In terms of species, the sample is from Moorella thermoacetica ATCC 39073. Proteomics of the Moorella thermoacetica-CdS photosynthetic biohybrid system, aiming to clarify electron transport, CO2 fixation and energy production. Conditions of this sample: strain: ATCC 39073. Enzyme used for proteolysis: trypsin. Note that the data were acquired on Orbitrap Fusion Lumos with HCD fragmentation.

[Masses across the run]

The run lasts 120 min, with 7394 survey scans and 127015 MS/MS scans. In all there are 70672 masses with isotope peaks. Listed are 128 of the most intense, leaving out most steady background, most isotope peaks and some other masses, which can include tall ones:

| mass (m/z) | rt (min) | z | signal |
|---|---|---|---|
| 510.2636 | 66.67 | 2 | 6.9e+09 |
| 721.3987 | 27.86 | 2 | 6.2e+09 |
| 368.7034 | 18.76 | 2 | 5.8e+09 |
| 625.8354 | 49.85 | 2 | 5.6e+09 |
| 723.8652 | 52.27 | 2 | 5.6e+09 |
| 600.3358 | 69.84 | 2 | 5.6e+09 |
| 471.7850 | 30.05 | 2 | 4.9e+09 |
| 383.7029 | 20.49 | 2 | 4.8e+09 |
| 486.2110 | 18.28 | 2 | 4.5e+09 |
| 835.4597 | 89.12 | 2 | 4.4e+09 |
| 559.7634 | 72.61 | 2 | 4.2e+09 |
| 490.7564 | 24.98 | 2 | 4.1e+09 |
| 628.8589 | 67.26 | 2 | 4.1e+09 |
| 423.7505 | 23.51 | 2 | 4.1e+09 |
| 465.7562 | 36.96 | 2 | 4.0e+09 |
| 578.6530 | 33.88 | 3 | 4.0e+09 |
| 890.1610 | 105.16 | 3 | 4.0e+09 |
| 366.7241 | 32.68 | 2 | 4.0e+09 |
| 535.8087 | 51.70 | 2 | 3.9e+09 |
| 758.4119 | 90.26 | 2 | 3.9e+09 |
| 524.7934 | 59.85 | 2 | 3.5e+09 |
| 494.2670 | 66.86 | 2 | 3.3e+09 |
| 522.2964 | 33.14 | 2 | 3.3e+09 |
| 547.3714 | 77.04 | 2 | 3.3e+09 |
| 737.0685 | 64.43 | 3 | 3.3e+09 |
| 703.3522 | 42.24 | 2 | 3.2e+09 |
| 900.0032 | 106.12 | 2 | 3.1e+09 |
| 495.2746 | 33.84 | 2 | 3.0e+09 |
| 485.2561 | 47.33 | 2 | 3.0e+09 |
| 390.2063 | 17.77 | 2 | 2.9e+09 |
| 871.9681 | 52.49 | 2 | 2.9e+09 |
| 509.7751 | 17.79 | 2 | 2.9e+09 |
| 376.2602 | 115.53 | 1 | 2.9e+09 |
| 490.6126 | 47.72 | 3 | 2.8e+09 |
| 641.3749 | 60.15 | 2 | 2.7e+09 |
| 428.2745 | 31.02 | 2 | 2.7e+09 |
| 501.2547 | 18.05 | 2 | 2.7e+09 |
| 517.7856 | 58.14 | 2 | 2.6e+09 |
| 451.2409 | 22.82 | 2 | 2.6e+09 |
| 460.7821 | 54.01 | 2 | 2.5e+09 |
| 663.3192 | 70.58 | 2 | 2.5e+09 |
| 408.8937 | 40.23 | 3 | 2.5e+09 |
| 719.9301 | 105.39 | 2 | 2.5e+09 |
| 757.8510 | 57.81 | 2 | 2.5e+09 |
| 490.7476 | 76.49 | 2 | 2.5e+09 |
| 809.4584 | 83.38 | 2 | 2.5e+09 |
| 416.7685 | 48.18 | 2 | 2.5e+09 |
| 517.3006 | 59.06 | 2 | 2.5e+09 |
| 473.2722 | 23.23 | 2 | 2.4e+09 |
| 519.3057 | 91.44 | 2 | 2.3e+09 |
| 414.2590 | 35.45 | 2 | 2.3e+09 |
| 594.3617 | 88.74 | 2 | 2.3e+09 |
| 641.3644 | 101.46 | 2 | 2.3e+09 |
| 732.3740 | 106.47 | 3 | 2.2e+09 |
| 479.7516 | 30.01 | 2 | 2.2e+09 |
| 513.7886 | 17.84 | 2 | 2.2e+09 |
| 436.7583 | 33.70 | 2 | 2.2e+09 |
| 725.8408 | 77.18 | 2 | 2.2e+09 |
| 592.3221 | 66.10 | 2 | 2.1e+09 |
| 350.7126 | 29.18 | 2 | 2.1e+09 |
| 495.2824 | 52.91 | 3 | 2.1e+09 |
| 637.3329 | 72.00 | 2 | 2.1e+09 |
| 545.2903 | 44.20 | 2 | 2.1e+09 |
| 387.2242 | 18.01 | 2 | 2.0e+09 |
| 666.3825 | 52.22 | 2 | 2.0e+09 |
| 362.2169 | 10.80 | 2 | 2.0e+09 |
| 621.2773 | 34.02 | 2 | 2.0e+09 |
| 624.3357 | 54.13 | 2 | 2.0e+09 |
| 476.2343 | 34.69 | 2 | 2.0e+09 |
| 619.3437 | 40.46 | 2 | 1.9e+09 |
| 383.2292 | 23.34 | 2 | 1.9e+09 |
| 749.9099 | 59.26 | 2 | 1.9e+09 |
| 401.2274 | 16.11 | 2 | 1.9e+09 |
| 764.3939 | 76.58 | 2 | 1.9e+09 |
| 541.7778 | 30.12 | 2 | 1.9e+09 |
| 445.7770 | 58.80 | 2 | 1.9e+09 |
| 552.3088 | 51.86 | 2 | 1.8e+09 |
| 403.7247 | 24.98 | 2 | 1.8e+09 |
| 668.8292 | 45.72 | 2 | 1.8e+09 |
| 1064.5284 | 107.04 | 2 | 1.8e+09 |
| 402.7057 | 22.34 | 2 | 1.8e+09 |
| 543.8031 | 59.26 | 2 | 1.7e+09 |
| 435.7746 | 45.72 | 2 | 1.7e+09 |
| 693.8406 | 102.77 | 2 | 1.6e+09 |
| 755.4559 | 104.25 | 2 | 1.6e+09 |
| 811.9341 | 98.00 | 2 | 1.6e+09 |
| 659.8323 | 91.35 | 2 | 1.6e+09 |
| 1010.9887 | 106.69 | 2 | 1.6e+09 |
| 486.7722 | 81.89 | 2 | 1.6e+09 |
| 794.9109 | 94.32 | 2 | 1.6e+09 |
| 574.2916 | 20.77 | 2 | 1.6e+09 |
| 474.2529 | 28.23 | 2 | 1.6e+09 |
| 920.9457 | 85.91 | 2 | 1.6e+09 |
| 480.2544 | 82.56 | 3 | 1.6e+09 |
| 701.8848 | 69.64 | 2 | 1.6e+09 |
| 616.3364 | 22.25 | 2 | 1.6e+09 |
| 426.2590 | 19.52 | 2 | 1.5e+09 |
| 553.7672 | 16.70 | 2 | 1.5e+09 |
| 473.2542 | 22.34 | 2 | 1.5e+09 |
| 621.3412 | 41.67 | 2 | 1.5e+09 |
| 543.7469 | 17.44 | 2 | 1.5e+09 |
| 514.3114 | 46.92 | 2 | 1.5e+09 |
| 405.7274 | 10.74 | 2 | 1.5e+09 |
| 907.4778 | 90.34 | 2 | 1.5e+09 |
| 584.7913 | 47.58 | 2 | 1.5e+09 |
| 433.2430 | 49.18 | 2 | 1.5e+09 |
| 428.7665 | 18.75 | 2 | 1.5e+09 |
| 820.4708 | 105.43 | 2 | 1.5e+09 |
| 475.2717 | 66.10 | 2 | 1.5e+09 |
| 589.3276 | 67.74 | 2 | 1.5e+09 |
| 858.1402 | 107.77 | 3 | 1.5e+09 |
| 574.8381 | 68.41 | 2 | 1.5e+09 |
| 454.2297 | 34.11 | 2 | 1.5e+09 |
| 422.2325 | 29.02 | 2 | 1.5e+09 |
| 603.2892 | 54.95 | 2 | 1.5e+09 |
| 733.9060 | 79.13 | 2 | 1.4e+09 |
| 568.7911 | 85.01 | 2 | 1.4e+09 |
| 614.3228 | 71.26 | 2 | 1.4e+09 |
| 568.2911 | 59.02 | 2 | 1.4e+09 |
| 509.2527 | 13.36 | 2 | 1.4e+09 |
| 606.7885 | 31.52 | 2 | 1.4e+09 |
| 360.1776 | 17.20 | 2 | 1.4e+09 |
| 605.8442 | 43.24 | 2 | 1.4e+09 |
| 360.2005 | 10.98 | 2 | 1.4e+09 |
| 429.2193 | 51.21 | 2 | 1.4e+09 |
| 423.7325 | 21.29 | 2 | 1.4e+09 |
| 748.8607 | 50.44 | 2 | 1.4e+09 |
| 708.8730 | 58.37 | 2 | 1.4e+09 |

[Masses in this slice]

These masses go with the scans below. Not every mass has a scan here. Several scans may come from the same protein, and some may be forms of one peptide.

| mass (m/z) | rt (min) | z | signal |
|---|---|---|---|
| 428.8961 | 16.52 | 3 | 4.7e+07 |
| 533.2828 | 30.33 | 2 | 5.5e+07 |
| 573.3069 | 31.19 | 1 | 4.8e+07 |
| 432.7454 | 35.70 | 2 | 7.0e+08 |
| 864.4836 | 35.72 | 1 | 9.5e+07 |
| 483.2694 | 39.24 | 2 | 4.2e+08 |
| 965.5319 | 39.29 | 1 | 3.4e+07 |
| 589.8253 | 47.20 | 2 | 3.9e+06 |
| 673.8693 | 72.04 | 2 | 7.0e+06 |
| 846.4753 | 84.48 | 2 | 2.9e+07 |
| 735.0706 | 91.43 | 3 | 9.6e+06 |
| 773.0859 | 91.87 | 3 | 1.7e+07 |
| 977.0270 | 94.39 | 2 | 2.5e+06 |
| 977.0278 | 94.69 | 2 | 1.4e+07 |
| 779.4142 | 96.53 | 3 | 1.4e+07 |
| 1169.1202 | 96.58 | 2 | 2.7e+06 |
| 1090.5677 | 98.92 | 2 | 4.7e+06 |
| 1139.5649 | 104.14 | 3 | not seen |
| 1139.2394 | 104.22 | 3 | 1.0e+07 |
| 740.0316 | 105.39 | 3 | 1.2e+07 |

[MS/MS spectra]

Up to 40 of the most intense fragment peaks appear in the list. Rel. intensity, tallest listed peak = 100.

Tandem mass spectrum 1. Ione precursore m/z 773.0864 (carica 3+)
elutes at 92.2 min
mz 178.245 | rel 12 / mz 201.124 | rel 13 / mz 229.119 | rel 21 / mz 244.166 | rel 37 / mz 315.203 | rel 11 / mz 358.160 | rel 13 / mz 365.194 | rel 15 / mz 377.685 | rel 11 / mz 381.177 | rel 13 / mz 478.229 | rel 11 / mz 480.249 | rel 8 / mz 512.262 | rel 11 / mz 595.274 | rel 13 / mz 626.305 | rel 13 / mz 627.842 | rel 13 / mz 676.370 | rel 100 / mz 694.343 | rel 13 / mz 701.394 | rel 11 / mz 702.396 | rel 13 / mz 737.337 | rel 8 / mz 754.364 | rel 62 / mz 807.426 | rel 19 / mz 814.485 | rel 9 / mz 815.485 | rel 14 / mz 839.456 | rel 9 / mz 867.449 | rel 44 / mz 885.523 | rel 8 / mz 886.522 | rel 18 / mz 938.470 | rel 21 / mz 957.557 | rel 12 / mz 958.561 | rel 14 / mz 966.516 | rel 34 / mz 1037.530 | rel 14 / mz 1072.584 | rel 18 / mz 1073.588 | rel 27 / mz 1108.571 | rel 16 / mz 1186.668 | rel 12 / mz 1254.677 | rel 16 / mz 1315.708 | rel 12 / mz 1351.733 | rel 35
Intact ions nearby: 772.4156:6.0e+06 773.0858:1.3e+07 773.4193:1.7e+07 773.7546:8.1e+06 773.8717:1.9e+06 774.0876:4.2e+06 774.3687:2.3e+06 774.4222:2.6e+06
What each peak is:
  244.166 y2
  315.203 y3
  365.194 b3
  377.685 b6^2+
  381.177 int(PPAD)
  480.249 int(PPADV)
  512.262 b4
  595.274 int(PPADVD)
  626.305 b5
  627.842 y12^2+
  676.370 y13^2+
  737.337 b6-17
  754.364 b6
  839.456 a7
  867.449 b7
  966.516 b8
  1254.677 y12
  1351.733 y13
Likeliest peptide: NIHFNQIVPPADVDVIMVAPK, fairly confident
Protein: Ketol-acid reductoisomerase (NADP(+)) (ilvC, Q2RIS6)

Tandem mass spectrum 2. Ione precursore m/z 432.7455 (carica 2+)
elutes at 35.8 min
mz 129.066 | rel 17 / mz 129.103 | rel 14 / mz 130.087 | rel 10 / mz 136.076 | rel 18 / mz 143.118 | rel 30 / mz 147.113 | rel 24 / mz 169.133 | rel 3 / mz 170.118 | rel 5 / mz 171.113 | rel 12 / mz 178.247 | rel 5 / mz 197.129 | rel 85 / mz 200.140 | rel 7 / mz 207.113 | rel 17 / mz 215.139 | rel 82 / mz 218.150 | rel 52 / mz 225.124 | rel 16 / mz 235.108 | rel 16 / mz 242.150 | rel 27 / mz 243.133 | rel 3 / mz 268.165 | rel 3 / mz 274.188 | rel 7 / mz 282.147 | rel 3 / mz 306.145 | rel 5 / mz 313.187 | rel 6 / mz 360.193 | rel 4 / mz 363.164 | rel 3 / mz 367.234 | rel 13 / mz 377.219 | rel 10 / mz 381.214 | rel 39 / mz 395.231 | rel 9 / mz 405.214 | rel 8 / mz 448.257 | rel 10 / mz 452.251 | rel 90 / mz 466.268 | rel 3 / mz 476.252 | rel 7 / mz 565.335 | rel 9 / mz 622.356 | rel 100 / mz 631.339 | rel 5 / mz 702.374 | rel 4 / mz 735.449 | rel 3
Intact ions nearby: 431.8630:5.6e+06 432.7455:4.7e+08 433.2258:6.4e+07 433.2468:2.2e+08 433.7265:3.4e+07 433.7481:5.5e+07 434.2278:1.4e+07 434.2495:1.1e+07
What each peak is:
  129.103 y1-18
  130.087 y1-17
  136.076 imm(Y)
  143.118 int(IG-28)
  147.113 y1
  171.113 int(IG)
  200.140 y2-18
  207.113 int(AY-28)
  215.139 a2
  218.150 y2
  225.124 b2-18
  235.108 int(AY)
  242.150 int(GLA)
  243.133 b2
  282.147 b3-18
  306.145 int(AYA)
  381.214 y3
  395.231 b4-18
  405.214 int(GLAY)
  452.251 y4
  466.268 b5-18
  565.335 y5
  622.356 y6
Likeliest peptide: EIGLAYAK, confident
Protein: Ketol-acid reductoisomerase (NADP(+)) (ilvC, Q2RIS6)

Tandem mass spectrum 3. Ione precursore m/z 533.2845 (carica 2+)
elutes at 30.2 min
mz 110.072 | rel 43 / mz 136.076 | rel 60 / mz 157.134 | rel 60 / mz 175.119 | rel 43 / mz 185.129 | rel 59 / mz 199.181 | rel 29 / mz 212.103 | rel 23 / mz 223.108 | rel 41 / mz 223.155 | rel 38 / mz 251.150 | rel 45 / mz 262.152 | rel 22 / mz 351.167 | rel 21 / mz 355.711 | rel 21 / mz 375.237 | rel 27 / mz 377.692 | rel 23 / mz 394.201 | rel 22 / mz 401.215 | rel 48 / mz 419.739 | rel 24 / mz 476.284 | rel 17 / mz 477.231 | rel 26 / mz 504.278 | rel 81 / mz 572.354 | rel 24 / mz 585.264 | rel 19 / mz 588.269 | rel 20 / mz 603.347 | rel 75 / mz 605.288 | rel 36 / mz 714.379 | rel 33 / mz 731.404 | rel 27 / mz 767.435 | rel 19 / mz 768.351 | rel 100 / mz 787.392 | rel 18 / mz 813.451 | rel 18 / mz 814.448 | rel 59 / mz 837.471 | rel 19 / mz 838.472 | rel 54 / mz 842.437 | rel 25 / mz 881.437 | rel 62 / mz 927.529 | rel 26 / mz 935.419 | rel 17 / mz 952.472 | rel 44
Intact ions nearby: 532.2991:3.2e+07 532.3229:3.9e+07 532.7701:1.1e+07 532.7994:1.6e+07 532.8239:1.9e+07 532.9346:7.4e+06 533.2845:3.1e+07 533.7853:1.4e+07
What each peak is:
  136.076 imm(Y)
  157.134 a2
  185.129 b2
  477.231 y5
  605.288 y6
  768.351 y7
  881.437 y8
  952.472 y9
Likeliest peptide: IAIYQDASGK, confident
Protein: Ketol-acid reductoisomerase (NADP(+)) (ilvC, Q2RIS6)

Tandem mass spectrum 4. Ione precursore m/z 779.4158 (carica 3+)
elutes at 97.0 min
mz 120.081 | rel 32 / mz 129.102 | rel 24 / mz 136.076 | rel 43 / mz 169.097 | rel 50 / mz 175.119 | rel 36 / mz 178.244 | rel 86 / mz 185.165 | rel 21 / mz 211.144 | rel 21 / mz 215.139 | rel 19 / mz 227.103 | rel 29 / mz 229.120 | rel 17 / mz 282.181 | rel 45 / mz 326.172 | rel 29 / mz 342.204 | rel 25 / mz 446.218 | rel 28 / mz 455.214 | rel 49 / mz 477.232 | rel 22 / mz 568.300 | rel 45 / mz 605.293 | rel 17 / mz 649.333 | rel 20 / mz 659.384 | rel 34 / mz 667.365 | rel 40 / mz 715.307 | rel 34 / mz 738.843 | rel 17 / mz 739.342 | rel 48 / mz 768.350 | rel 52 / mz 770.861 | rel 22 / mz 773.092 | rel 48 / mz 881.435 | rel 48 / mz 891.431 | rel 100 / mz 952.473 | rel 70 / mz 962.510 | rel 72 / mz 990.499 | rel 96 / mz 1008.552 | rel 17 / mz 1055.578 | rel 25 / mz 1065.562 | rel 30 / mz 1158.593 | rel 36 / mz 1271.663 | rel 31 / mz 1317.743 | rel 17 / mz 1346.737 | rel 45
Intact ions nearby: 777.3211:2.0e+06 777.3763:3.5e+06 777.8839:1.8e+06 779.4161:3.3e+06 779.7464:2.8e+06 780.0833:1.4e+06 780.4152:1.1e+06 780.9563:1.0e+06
Against scan 3, this peptide measures about 1270.67 Da heavier. Recurring here: scan 3's y5, y6, y7, y8 and y9.
What each peak is:
  129.102 y1-18
  136.076 imm(Y)
  169.097 int(PA)
  229.120 int(VE)
  282.181 int(PAL)
  446.218 b8^2+
  477.232 y5
  605.293 y6
  649.333 b5
  768.350 y7
  881.435 y8
  891.431 b8
  952.473 y9
  962.510 a9
  990.499 b9
  1065.562 y10
  1158.593 b11
  1271.663 b12
  1346.737 y13
Likeliest peptide: RTYVEGQGVPALIAIYQDASGK, fairly confident
Protein: Ketol-acid reductoisomerase (NADP(+)) (ilvC, Q2RIS6)

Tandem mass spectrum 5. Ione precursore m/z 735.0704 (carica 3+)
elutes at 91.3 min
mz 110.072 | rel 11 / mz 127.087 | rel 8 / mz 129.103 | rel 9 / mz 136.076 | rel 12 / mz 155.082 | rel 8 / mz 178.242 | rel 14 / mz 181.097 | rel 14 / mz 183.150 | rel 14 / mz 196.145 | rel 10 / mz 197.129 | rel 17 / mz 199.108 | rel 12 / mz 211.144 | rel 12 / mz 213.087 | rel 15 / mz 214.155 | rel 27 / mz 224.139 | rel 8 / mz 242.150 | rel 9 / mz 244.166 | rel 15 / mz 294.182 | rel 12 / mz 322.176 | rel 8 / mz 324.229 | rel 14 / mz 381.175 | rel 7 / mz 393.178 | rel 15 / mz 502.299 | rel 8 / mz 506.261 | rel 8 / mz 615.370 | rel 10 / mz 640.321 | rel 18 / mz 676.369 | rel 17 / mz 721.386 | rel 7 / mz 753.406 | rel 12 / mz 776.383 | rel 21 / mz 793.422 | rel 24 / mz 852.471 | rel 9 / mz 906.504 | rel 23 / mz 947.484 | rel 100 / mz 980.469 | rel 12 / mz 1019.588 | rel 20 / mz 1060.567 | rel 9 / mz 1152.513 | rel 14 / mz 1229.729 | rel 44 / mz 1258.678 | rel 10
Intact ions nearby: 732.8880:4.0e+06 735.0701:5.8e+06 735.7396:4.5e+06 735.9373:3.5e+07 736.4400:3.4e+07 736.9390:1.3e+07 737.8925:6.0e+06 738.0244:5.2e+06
Against scan 1, this peptide measures about 114.05 Da lighter. Shared peaks include scan 1's y2 and y13^2+. Moved by the same mass: scan 1's b6 to 640.321 (b5 here), b7 to 753.406 (b6 here), b8 to 852.471 (b7 here).
What each peak is:
  110.072 imm(H)
  129.103 y1-18
  244.166 y2
  640.321 b5
  676.369 y13^2+
  753.406 b6
  852.471 b7
Likeliest peptide: IHFNQIVPPADVDVIMVAPK, tentative
Protein: Ketol-acid reductoisomerase (NADP(+)) (ilvC, Q2RIS6), if the peptide is right

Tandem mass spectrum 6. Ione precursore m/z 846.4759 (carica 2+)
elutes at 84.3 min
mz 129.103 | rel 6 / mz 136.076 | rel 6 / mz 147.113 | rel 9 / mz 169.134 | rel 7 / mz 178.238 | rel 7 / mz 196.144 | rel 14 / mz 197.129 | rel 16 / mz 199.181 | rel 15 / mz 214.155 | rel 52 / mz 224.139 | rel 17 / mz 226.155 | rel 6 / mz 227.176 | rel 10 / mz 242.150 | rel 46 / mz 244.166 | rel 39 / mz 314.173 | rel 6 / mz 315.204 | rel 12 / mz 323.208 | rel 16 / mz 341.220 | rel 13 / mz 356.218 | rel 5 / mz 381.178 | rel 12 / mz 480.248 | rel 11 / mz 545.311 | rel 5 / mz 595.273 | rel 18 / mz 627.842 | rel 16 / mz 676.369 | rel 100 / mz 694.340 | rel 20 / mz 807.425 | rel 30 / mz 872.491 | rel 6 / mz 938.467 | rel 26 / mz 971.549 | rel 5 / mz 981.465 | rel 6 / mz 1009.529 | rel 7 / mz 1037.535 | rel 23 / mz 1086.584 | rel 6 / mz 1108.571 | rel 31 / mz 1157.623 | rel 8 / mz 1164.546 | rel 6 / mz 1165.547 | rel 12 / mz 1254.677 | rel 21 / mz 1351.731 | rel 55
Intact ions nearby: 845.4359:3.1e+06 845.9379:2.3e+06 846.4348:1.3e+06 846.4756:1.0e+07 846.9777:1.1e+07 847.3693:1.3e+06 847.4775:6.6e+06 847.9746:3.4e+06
Against scan 1, the neutral mass is about 625.30 Da lighter. Recurring here: that scan's y2, y3, y12, y12^2+, y13 and y13^2+. Moved by the same mass: scan 1's b7 to 242.150 (b2 here), b8 to 341.220 (b3 here).
What each peak is:
  129.103 y1-18
  147.113 y1
  169.134 int(VP-28)
  197.129 int(VP)
  214.155 a2
  224.139 b2-18
  226.155 y2-18
  242.150 b2
  244.166 y2
  314.173 int(VDV)
  315.204 y3
  323.208 b3-18
  341.220 b3
  381.178 int(PPAD)
  480.248 int(PPADV)
  545.311 y5
  595.273 int(PPADVD)
  627.842 y12^2+
  676.369 y13^2+
  872.491 y8
  1086.584 y10
  1157.623 y11
  1254.677 y12
  1351.731 y13
Likeliest peptide: QIVPPADVDVIMVAPK, confident
Protein: Ketol-acid reductoisomerase (NADP(+)) (ilvC, Q2RIS6)

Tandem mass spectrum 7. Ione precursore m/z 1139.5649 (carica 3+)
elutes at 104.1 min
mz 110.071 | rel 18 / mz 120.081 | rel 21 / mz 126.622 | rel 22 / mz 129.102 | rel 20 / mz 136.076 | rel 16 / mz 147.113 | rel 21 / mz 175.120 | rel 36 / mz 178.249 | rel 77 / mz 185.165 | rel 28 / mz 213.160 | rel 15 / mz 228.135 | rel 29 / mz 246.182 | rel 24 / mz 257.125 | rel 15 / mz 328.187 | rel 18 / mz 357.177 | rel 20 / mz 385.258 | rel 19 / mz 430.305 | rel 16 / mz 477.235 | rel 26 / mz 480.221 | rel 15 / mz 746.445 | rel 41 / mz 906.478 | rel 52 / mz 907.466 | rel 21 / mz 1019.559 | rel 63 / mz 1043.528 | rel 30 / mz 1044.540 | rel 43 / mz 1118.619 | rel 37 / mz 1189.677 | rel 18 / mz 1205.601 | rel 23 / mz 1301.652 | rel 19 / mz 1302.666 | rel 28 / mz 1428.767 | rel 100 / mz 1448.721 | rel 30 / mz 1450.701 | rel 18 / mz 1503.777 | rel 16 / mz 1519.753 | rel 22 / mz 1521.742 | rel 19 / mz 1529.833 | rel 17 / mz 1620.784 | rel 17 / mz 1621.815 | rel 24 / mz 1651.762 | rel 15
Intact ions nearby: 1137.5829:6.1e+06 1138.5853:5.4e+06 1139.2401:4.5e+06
What each peak is:
  120.081 imm(F)
  129.102 y1-18
  147.113 y1
  185.165 int(VI-28)
  213.160 int(VI)
  228.135 b3
  246.182 y2
  430.305 y4
  477.235 int(TDLF)
  746.445 y8
  906.478 y9
  1019.559 y10
  1118.619 y11
  1189.677 y12
  1205.601 b11
  1428.767 y14-18
  1503.777 y15
  1651.762 b15
Likeliest peptide: AGVIETTFKEETETDLFGEQAVLC[Carbamidomethyl]GGTTALVK via the M+2 peak, leaning or AGVIETTFKEETETDLFGEQ[Deamidated]AVLC[Carbamidomethyl]GGTTALVK via the M+1 peak, doubtful
Protein: Ketol-acid reductoisomerase (NADP(+)) (ilvC, Q2RIS6)

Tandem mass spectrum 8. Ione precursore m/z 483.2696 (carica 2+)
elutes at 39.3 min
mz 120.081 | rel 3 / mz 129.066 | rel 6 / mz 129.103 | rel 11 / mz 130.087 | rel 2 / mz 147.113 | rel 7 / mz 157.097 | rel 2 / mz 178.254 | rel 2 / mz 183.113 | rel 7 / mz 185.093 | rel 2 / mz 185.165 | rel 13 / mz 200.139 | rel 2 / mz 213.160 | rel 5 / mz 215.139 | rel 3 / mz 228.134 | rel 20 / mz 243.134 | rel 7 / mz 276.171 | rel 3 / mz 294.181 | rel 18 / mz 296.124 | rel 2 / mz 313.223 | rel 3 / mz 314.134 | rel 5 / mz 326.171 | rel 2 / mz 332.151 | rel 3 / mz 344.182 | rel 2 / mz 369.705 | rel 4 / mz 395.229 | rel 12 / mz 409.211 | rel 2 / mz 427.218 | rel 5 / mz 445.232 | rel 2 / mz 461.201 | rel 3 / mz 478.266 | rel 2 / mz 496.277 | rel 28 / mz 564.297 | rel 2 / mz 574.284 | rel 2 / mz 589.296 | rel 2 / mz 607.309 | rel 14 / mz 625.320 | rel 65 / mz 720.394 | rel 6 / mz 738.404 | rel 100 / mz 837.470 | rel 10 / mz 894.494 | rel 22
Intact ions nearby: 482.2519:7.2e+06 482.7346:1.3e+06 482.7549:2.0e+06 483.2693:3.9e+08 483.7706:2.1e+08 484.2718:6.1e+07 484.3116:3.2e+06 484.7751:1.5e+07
What each peak is:
  120.081 imm(F)
  129.066 b2
  129.103 y1-18
  130.087 y1-17
  147.113 y1
  157.097 int(GV)
  185.165 int(VI-28)
  200.139 a3
  213.160 int(VI)
  215.139 int(IE-28)
  228.134 b3
  243.134 int(IE)
  276.171 y2-18
  294.181 y2
  326.171 int(IET-18)
  344.182 int(IET)
  369.705 y6^2+
  395.229 y3
  445.232 int(IETT)
  478.266 y4-18
  496.277 y4
  607.309 y5-18
  625.320 y5
  720.394 y6-18
  738.404 y6
  837.470 y7
  894.494 y8
Likeliest peptide: AGVIETTFK, confident
Protein: Ketol-acid reductoisomerase (NADP(+)) (ilvC, Q2RIS6)

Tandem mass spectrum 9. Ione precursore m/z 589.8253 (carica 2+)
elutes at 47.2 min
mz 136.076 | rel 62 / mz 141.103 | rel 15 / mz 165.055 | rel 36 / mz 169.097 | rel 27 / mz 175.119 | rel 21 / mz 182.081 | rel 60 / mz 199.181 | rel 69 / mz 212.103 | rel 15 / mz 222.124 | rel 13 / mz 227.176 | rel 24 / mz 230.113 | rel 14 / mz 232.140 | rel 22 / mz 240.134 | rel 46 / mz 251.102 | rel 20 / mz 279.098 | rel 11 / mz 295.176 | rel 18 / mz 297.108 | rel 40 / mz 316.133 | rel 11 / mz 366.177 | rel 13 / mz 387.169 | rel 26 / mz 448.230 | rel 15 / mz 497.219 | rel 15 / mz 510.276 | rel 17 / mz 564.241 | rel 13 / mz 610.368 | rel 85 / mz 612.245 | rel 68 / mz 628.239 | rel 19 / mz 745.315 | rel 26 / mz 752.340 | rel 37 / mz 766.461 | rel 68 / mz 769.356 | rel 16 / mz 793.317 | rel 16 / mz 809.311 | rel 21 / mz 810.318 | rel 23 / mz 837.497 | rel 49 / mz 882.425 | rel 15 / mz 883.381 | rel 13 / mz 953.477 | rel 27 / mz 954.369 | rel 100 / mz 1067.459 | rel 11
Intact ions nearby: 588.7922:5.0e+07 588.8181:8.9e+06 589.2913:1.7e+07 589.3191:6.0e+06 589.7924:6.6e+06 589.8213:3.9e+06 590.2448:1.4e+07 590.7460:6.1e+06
What each peak is: -
Likeliest peptide: none found

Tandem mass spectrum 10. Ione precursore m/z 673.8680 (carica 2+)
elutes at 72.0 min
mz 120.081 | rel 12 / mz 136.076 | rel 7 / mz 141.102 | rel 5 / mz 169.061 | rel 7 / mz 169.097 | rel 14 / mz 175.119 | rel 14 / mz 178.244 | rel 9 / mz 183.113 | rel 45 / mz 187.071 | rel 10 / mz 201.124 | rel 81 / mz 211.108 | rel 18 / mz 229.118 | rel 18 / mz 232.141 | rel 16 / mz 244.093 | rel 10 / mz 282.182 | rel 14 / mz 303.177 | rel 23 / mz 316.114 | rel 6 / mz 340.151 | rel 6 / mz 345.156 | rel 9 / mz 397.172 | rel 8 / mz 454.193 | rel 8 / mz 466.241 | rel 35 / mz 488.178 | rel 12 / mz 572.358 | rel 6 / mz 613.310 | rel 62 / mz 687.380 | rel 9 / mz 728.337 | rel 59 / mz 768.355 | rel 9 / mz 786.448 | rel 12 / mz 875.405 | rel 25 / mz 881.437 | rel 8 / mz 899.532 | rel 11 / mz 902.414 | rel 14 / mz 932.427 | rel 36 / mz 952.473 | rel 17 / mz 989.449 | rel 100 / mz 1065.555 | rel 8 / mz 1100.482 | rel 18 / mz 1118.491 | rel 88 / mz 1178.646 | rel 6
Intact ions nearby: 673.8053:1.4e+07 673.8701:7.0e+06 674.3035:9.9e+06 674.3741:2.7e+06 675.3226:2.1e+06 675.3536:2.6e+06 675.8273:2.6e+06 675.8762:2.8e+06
Relative to scan 3, this peptide measures about 281.17 Da heavier. Shared peaks include scan 3's y7, y8 and y9.
What each peak is:
  136.076 imm(Y)
  141.102 a2
  169.097 b2
  282.182 b3
  768.355 y7
  881.437 y8
  952.473 y9
  1065.555 y10
  1178.646 y11
Likeliest peptide: PALIAIYQDASGK, fairly confident
Protein: Ketol-acid reductoisomerase (NADP(+)) (ilvC, Q2RIS6)

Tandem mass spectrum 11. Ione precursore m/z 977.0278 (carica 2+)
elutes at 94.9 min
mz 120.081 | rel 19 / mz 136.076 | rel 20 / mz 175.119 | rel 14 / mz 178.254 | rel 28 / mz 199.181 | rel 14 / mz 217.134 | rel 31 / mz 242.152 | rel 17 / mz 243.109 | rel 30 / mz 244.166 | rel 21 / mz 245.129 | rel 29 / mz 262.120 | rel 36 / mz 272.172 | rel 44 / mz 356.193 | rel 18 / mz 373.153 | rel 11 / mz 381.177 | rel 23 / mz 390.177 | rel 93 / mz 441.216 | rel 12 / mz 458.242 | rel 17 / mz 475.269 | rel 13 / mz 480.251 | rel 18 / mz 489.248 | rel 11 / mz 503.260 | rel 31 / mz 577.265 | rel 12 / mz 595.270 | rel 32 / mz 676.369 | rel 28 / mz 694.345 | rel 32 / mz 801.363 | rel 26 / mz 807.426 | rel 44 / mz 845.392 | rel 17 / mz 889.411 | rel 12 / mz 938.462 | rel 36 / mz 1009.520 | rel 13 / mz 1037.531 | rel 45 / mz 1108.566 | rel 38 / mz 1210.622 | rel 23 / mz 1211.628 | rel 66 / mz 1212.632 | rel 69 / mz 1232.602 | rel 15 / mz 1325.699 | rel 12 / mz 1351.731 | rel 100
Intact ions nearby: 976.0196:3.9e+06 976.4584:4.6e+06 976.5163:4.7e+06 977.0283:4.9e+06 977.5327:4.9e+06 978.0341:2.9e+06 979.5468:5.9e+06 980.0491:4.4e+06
Relative to scan 6, the neutral mass is about 261.10 Da heavier. Recurring here: that scan's y2, y13 and y13^2+. Shifted by that mass: scan 6's b2 to 503.260 (b4 here).
What each peak is:
  120.081 imm(F)
  244.166 y2
  262.120 b2
  356.193 int(NQI)
  373.153 b3-17
  381.177 int(PPAD)
  390.177 b3
  475.269 a4
  503.260 b4
  595.270 int(PPADVD)
  676.369 y13^2+
  1351.731 y13
Likeliest peptide: FNQIVPPADVDVIMVAPK, leaning
Protein: Ketol-acid reductoisomerase (NADP(+)) (ilvC, Q2RIS6), if the peptide is right

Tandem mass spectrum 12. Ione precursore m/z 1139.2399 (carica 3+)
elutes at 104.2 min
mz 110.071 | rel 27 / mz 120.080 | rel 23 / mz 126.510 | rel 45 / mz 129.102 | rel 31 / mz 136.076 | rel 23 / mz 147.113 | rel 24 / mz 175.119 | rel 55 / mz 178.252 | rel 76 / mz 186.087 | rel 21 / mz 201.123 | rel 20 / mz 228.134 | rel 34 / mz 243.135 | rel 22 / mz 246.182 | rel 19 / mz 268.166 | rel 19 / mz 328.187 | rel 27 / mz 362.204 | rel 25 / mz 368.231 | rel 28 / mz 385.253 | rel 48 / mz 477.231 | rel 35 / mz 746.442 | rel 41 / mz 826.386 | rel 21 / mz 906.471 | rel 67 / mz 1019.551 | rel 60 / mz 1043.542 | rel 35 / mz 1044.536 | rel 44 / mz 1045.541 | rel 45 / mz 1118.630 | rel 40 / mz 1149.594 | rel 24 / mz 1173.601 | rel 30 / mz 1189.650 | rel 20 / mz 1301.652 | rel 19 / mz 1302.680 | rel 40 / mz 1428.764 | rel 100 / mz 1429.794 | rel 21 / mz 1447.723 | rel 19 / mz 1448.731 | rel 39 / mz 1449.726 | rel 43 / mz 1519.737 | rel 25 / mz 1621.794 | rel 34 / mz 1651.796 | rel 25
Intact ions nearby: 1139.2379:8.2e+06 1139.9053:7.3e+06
What each peak is:
  120.080 imm(F)
  129.102 y1-18
  147.113 y1
  228.134 b3
  246.182 y2
  477.231 int(TDLF)
  746.442 y8
  826.386 b15^2+
  906.471 y9
  1019.551 y10
  1118.630 y11
  1189.650 y12
  1428.764 y14-18
  1519.737 b14-17
  1651.796 b15
Likeliest peptide: AGVIETTFKEETETDLFGEQAVLC[Carbamidomethyl]GGTTALVK via the M+1 peak, fairly confident
Protein: Ketol-acid reductoisomerase (NADP(+)) (ilvC, Q2RIS6)

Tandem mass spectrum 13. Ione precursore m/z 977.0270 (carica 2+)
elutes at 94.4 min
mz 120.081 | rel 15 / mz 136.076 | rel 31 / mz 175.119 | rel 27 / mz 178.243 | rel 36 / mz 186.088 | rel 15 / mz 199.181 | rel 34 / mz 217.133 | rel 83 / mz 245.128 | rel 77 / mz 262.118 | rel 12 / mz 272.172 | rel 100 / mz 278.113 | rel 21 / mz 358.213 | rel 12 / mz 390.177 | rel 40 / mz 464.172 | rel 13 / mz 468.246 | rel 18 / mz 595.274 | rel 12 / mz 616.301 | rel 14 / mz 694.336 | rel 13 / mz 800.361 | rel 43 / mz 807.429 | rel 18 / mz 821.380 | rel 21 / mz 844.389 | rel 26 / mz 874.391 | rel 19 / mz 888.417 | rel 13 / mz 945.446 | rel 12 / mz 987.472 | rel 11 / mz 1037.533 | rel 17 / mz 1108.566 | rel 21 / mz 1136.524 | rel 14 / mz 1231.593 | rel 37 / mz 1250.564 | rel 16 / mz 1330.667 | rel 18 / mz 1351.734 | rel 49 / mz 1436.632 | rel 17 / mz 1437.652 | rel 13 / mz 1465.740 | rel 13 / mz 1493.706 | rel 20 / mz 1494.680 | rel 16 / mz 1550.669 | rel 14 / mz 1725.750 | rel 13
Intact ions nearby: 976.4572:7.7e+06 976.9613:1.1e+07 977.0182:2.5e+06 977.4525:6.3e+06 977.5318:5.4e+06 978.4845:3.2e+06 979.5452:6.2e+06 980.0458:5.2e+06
What each peak is: -
Likeliest peptide: none found

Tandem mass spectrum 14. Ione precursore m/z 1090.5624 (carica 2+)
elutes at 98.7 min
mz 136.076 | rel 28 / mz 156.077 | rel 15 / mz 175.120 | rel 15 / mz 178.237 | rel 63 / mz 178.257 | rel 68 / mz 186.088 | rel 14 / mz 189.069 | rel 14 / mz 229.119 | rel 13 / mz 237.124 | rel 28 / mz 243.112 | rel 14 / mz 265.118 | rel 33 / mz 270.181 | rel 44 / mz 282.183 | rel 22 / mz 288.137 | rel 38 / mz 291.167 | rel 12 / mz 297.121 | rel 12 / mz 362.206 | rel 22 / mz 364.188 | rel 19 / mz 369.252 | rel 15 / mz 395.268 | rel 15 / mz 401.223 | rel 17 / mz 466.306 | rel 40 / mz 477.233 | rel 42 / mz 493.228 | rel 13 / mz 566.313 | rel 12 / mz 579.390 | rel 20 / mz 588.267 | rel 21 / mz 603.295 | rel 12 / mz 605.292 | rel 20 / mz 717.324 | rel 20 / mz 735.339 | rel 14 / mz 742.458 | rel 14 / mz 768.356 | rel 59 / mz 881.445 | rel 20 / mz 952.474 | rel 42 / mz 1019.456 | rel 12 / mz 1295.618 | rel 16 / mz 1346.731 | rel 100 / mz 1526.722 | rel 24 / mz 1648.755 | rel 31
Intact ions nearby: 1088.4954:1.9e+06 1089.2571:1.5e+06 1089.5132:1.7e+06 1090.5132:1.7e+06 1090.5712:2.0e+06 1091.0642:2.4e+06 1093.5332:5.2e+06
Relative to scan 4, the neutral mass is about 156.12 Da lighter. Recurring here: scan 4's y5, y6, y7, y8, y9 and y13. Shifted by that mass: scan 4's b5 to 493.228 (b4 here).
What each peak is:
  136.076 imm(Y)
  186.088 int(GQ)
  229.119 int(VE)
  237.124 a2
  265.118 b2
  282.183 int(PAL)
  291.167 y3
  362.206 y4
  364.188 b3
  369.252 int(ALIA)
  395.268 int(PALI)
  466.306 int(PALIA)
  477.233 y5
  493.228 b4
  579.390 int(PALIAI)
  588.267 y6-17
  605.292 y6
  717.324 b7-18
  735.339 b7
  768.356 y7
  881.445 y8
  952.474 y9
  1346.731 y13
Likeliest peptide: TYVEGQGVPALIAIYQDASGK, confident
Protein: Ketol-acid reductoisomerase (NADP(+)) (ilvC, Q2RIS6)

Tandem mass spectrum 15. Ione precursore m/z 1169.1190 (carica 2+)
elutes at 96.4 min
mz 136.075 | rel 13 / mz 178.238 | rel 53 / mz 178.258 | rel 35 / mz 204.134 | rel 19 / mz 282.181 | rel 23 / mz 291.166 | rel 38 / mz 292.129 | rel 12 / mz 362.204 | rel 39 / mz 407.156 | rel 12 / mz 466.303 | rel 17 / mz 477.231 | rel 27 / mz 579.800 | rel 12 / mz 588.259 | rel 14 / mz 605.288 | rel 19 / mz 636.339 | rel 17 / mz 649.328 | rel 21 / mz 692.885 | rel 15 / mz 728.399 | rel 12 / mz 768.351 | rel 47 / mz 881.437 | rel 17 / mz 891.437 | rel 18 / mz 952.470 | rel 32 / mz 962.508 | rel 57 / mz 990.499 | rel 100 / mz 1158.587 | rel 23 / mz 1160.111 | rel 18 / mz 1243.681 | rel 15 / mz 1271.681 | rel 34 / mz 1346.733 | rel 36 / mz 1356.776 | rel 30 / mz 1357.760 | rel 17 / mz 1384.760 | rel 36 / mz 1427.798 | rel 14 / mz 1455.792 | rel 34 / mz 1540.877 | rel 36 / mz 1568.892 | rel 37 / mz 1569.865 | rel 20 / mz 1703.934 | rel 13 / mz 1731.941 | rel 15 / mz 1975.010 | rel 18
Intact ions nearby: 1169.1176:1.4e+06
What each peak is:
  136.075 imm(Y)
  204.134 y2
  282.181 int(PAL)
  291.166 y3
  292.129 int(YQ)
  362.204 y4
  407.156 int(YQD)
  466.303 int(PALIA)
  477.231 y5
  579.800 b11^2+
  588.259 y6-17
  605.288 y6
  636.339 b12^2+
  649.328 b5
  692.885 b13^2+
  728.399 b14^2+
  768.351 y7
  881.437 y8
  891.437 b8
  952.470 y9
  962.508 a9
  990.499 b9
  1158.587 b11
  1160.111 precursor-17^2+
  1243.681 a12
  1271.681 b12
  1346.733 y13
  1384.760 b13
  1427.798 y14-18
  1455.792 b14
  1540.877 a15
  1568.892 b15
  1731.941 b16
  1975.010 b18
Likeliest peptide: RTYVEGQGVPALIAIYQDASGK via the M+1 peak, confident
Protein: Ketol-acid reductoisomerase (NADP(+)) (ilvC, Q2RIS6)

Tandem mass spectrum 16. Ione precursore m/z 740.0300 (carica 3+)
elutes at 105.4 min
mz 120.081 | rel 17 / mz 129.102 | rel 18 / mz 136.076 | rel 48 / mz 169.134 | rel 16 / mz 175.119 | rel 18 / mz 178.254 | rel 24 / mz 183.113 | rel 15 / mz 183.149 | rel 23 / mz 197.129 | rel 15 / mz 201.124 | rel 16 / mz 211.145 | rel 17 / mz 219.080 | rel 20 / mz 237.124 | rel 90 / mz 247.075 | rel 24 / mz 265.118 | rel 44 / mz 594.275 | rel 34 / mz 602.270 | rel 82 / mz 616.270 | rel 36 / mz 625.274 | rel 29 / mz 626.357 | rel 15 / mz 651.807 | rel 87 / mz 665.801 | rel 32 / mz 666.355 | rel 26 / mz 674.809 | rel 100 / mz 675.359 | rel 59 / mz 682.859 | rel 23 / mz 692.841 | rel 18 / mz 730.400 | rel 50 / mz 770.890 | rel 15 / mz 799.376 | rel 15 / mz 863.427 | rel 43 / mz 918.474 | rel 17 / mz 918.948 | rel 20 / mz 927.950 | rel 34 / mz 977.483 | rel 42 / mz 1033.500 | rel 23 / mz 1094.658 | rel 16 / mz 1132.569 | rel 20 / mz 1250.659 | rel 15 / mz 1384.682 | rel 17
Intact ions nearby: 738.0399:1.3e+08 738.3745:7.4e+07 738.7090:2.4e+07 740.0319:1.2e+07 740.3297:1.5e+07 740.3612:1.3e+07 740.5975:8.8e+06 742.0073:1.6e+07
What each peak is: -
Likeliest peptide: no peptide assigned

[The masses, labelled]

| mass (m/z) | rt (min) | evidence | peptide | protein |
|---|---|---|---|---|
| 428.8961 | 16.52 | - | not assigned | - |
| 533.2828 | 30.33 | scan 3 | IAIYQDASGK | ilvC |
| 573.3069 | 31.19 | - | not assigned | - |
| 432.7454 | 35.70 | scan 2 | EIGLAYAK | ilvC |
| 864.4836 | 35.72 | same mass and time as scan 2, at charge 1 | EIGLAYAK | ilvC |
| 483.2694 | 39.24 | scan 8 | AGVIETTFK | ilvC |
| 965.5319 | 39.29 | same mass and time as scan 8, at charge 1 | AGVIETTFK | ilvC |
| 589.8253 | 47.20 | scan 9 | not assigned | - |
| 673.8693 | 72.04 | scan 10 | PALIAIYQDASGK | ilvC |
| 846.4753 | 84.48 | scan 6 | QIVPPADVDVIMVAPK | ilvC |
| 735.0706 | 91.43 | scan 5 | IHFNQIVPPADVDVIMVAPK (uncertain) | ilvC, if the peptide is right |
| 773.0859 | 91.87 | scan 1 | NIHFNQIVPPADVDVIMVAPK | ilvC |
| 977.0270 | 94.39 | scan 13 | not assigned | - |
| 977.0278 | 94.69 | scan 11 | FNQIVPPADVDVIMVAPK (uncertain) | ilvC, if the peptide is right |
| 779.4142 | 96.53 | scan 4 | RTYVEGQGVPALIAIYQDASGK | ilvC |
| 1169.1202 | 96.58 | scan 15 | RTYVEGQGVPALIAIYQDASGK via the M+1 peak | ilvC |
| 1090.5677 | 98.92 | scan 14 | TYVEGQGVPALIAIYQDASGK | ilvC |
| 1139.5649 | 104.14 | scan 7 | AGVIETTFKEETETDLFGEQAVLC[Carbamidomethyl]GGTTALVK via the M+2 peak (uncertain) | ilvC |
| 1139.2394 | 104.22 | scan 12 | AGVIETTFKEETETDLFGEQAVLC[Carbamidomethyl]GGTTALVK via the M+1 peak | ilvC |
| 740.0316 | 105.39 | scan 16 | not assigned | - |

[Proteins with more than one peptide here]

- Scans 1, 2, 3, 4, 6, 7, 8, 10, 12, 14 and 15: 9 peptides of Ketol-acid reductoisomerase (NADP(+)) (ilvC, Q2RIS6). These scans cover residues 111-131, 139-160, 163-170 and 177-208 of its 330 residues. Scans 5 and 11 may belong here too.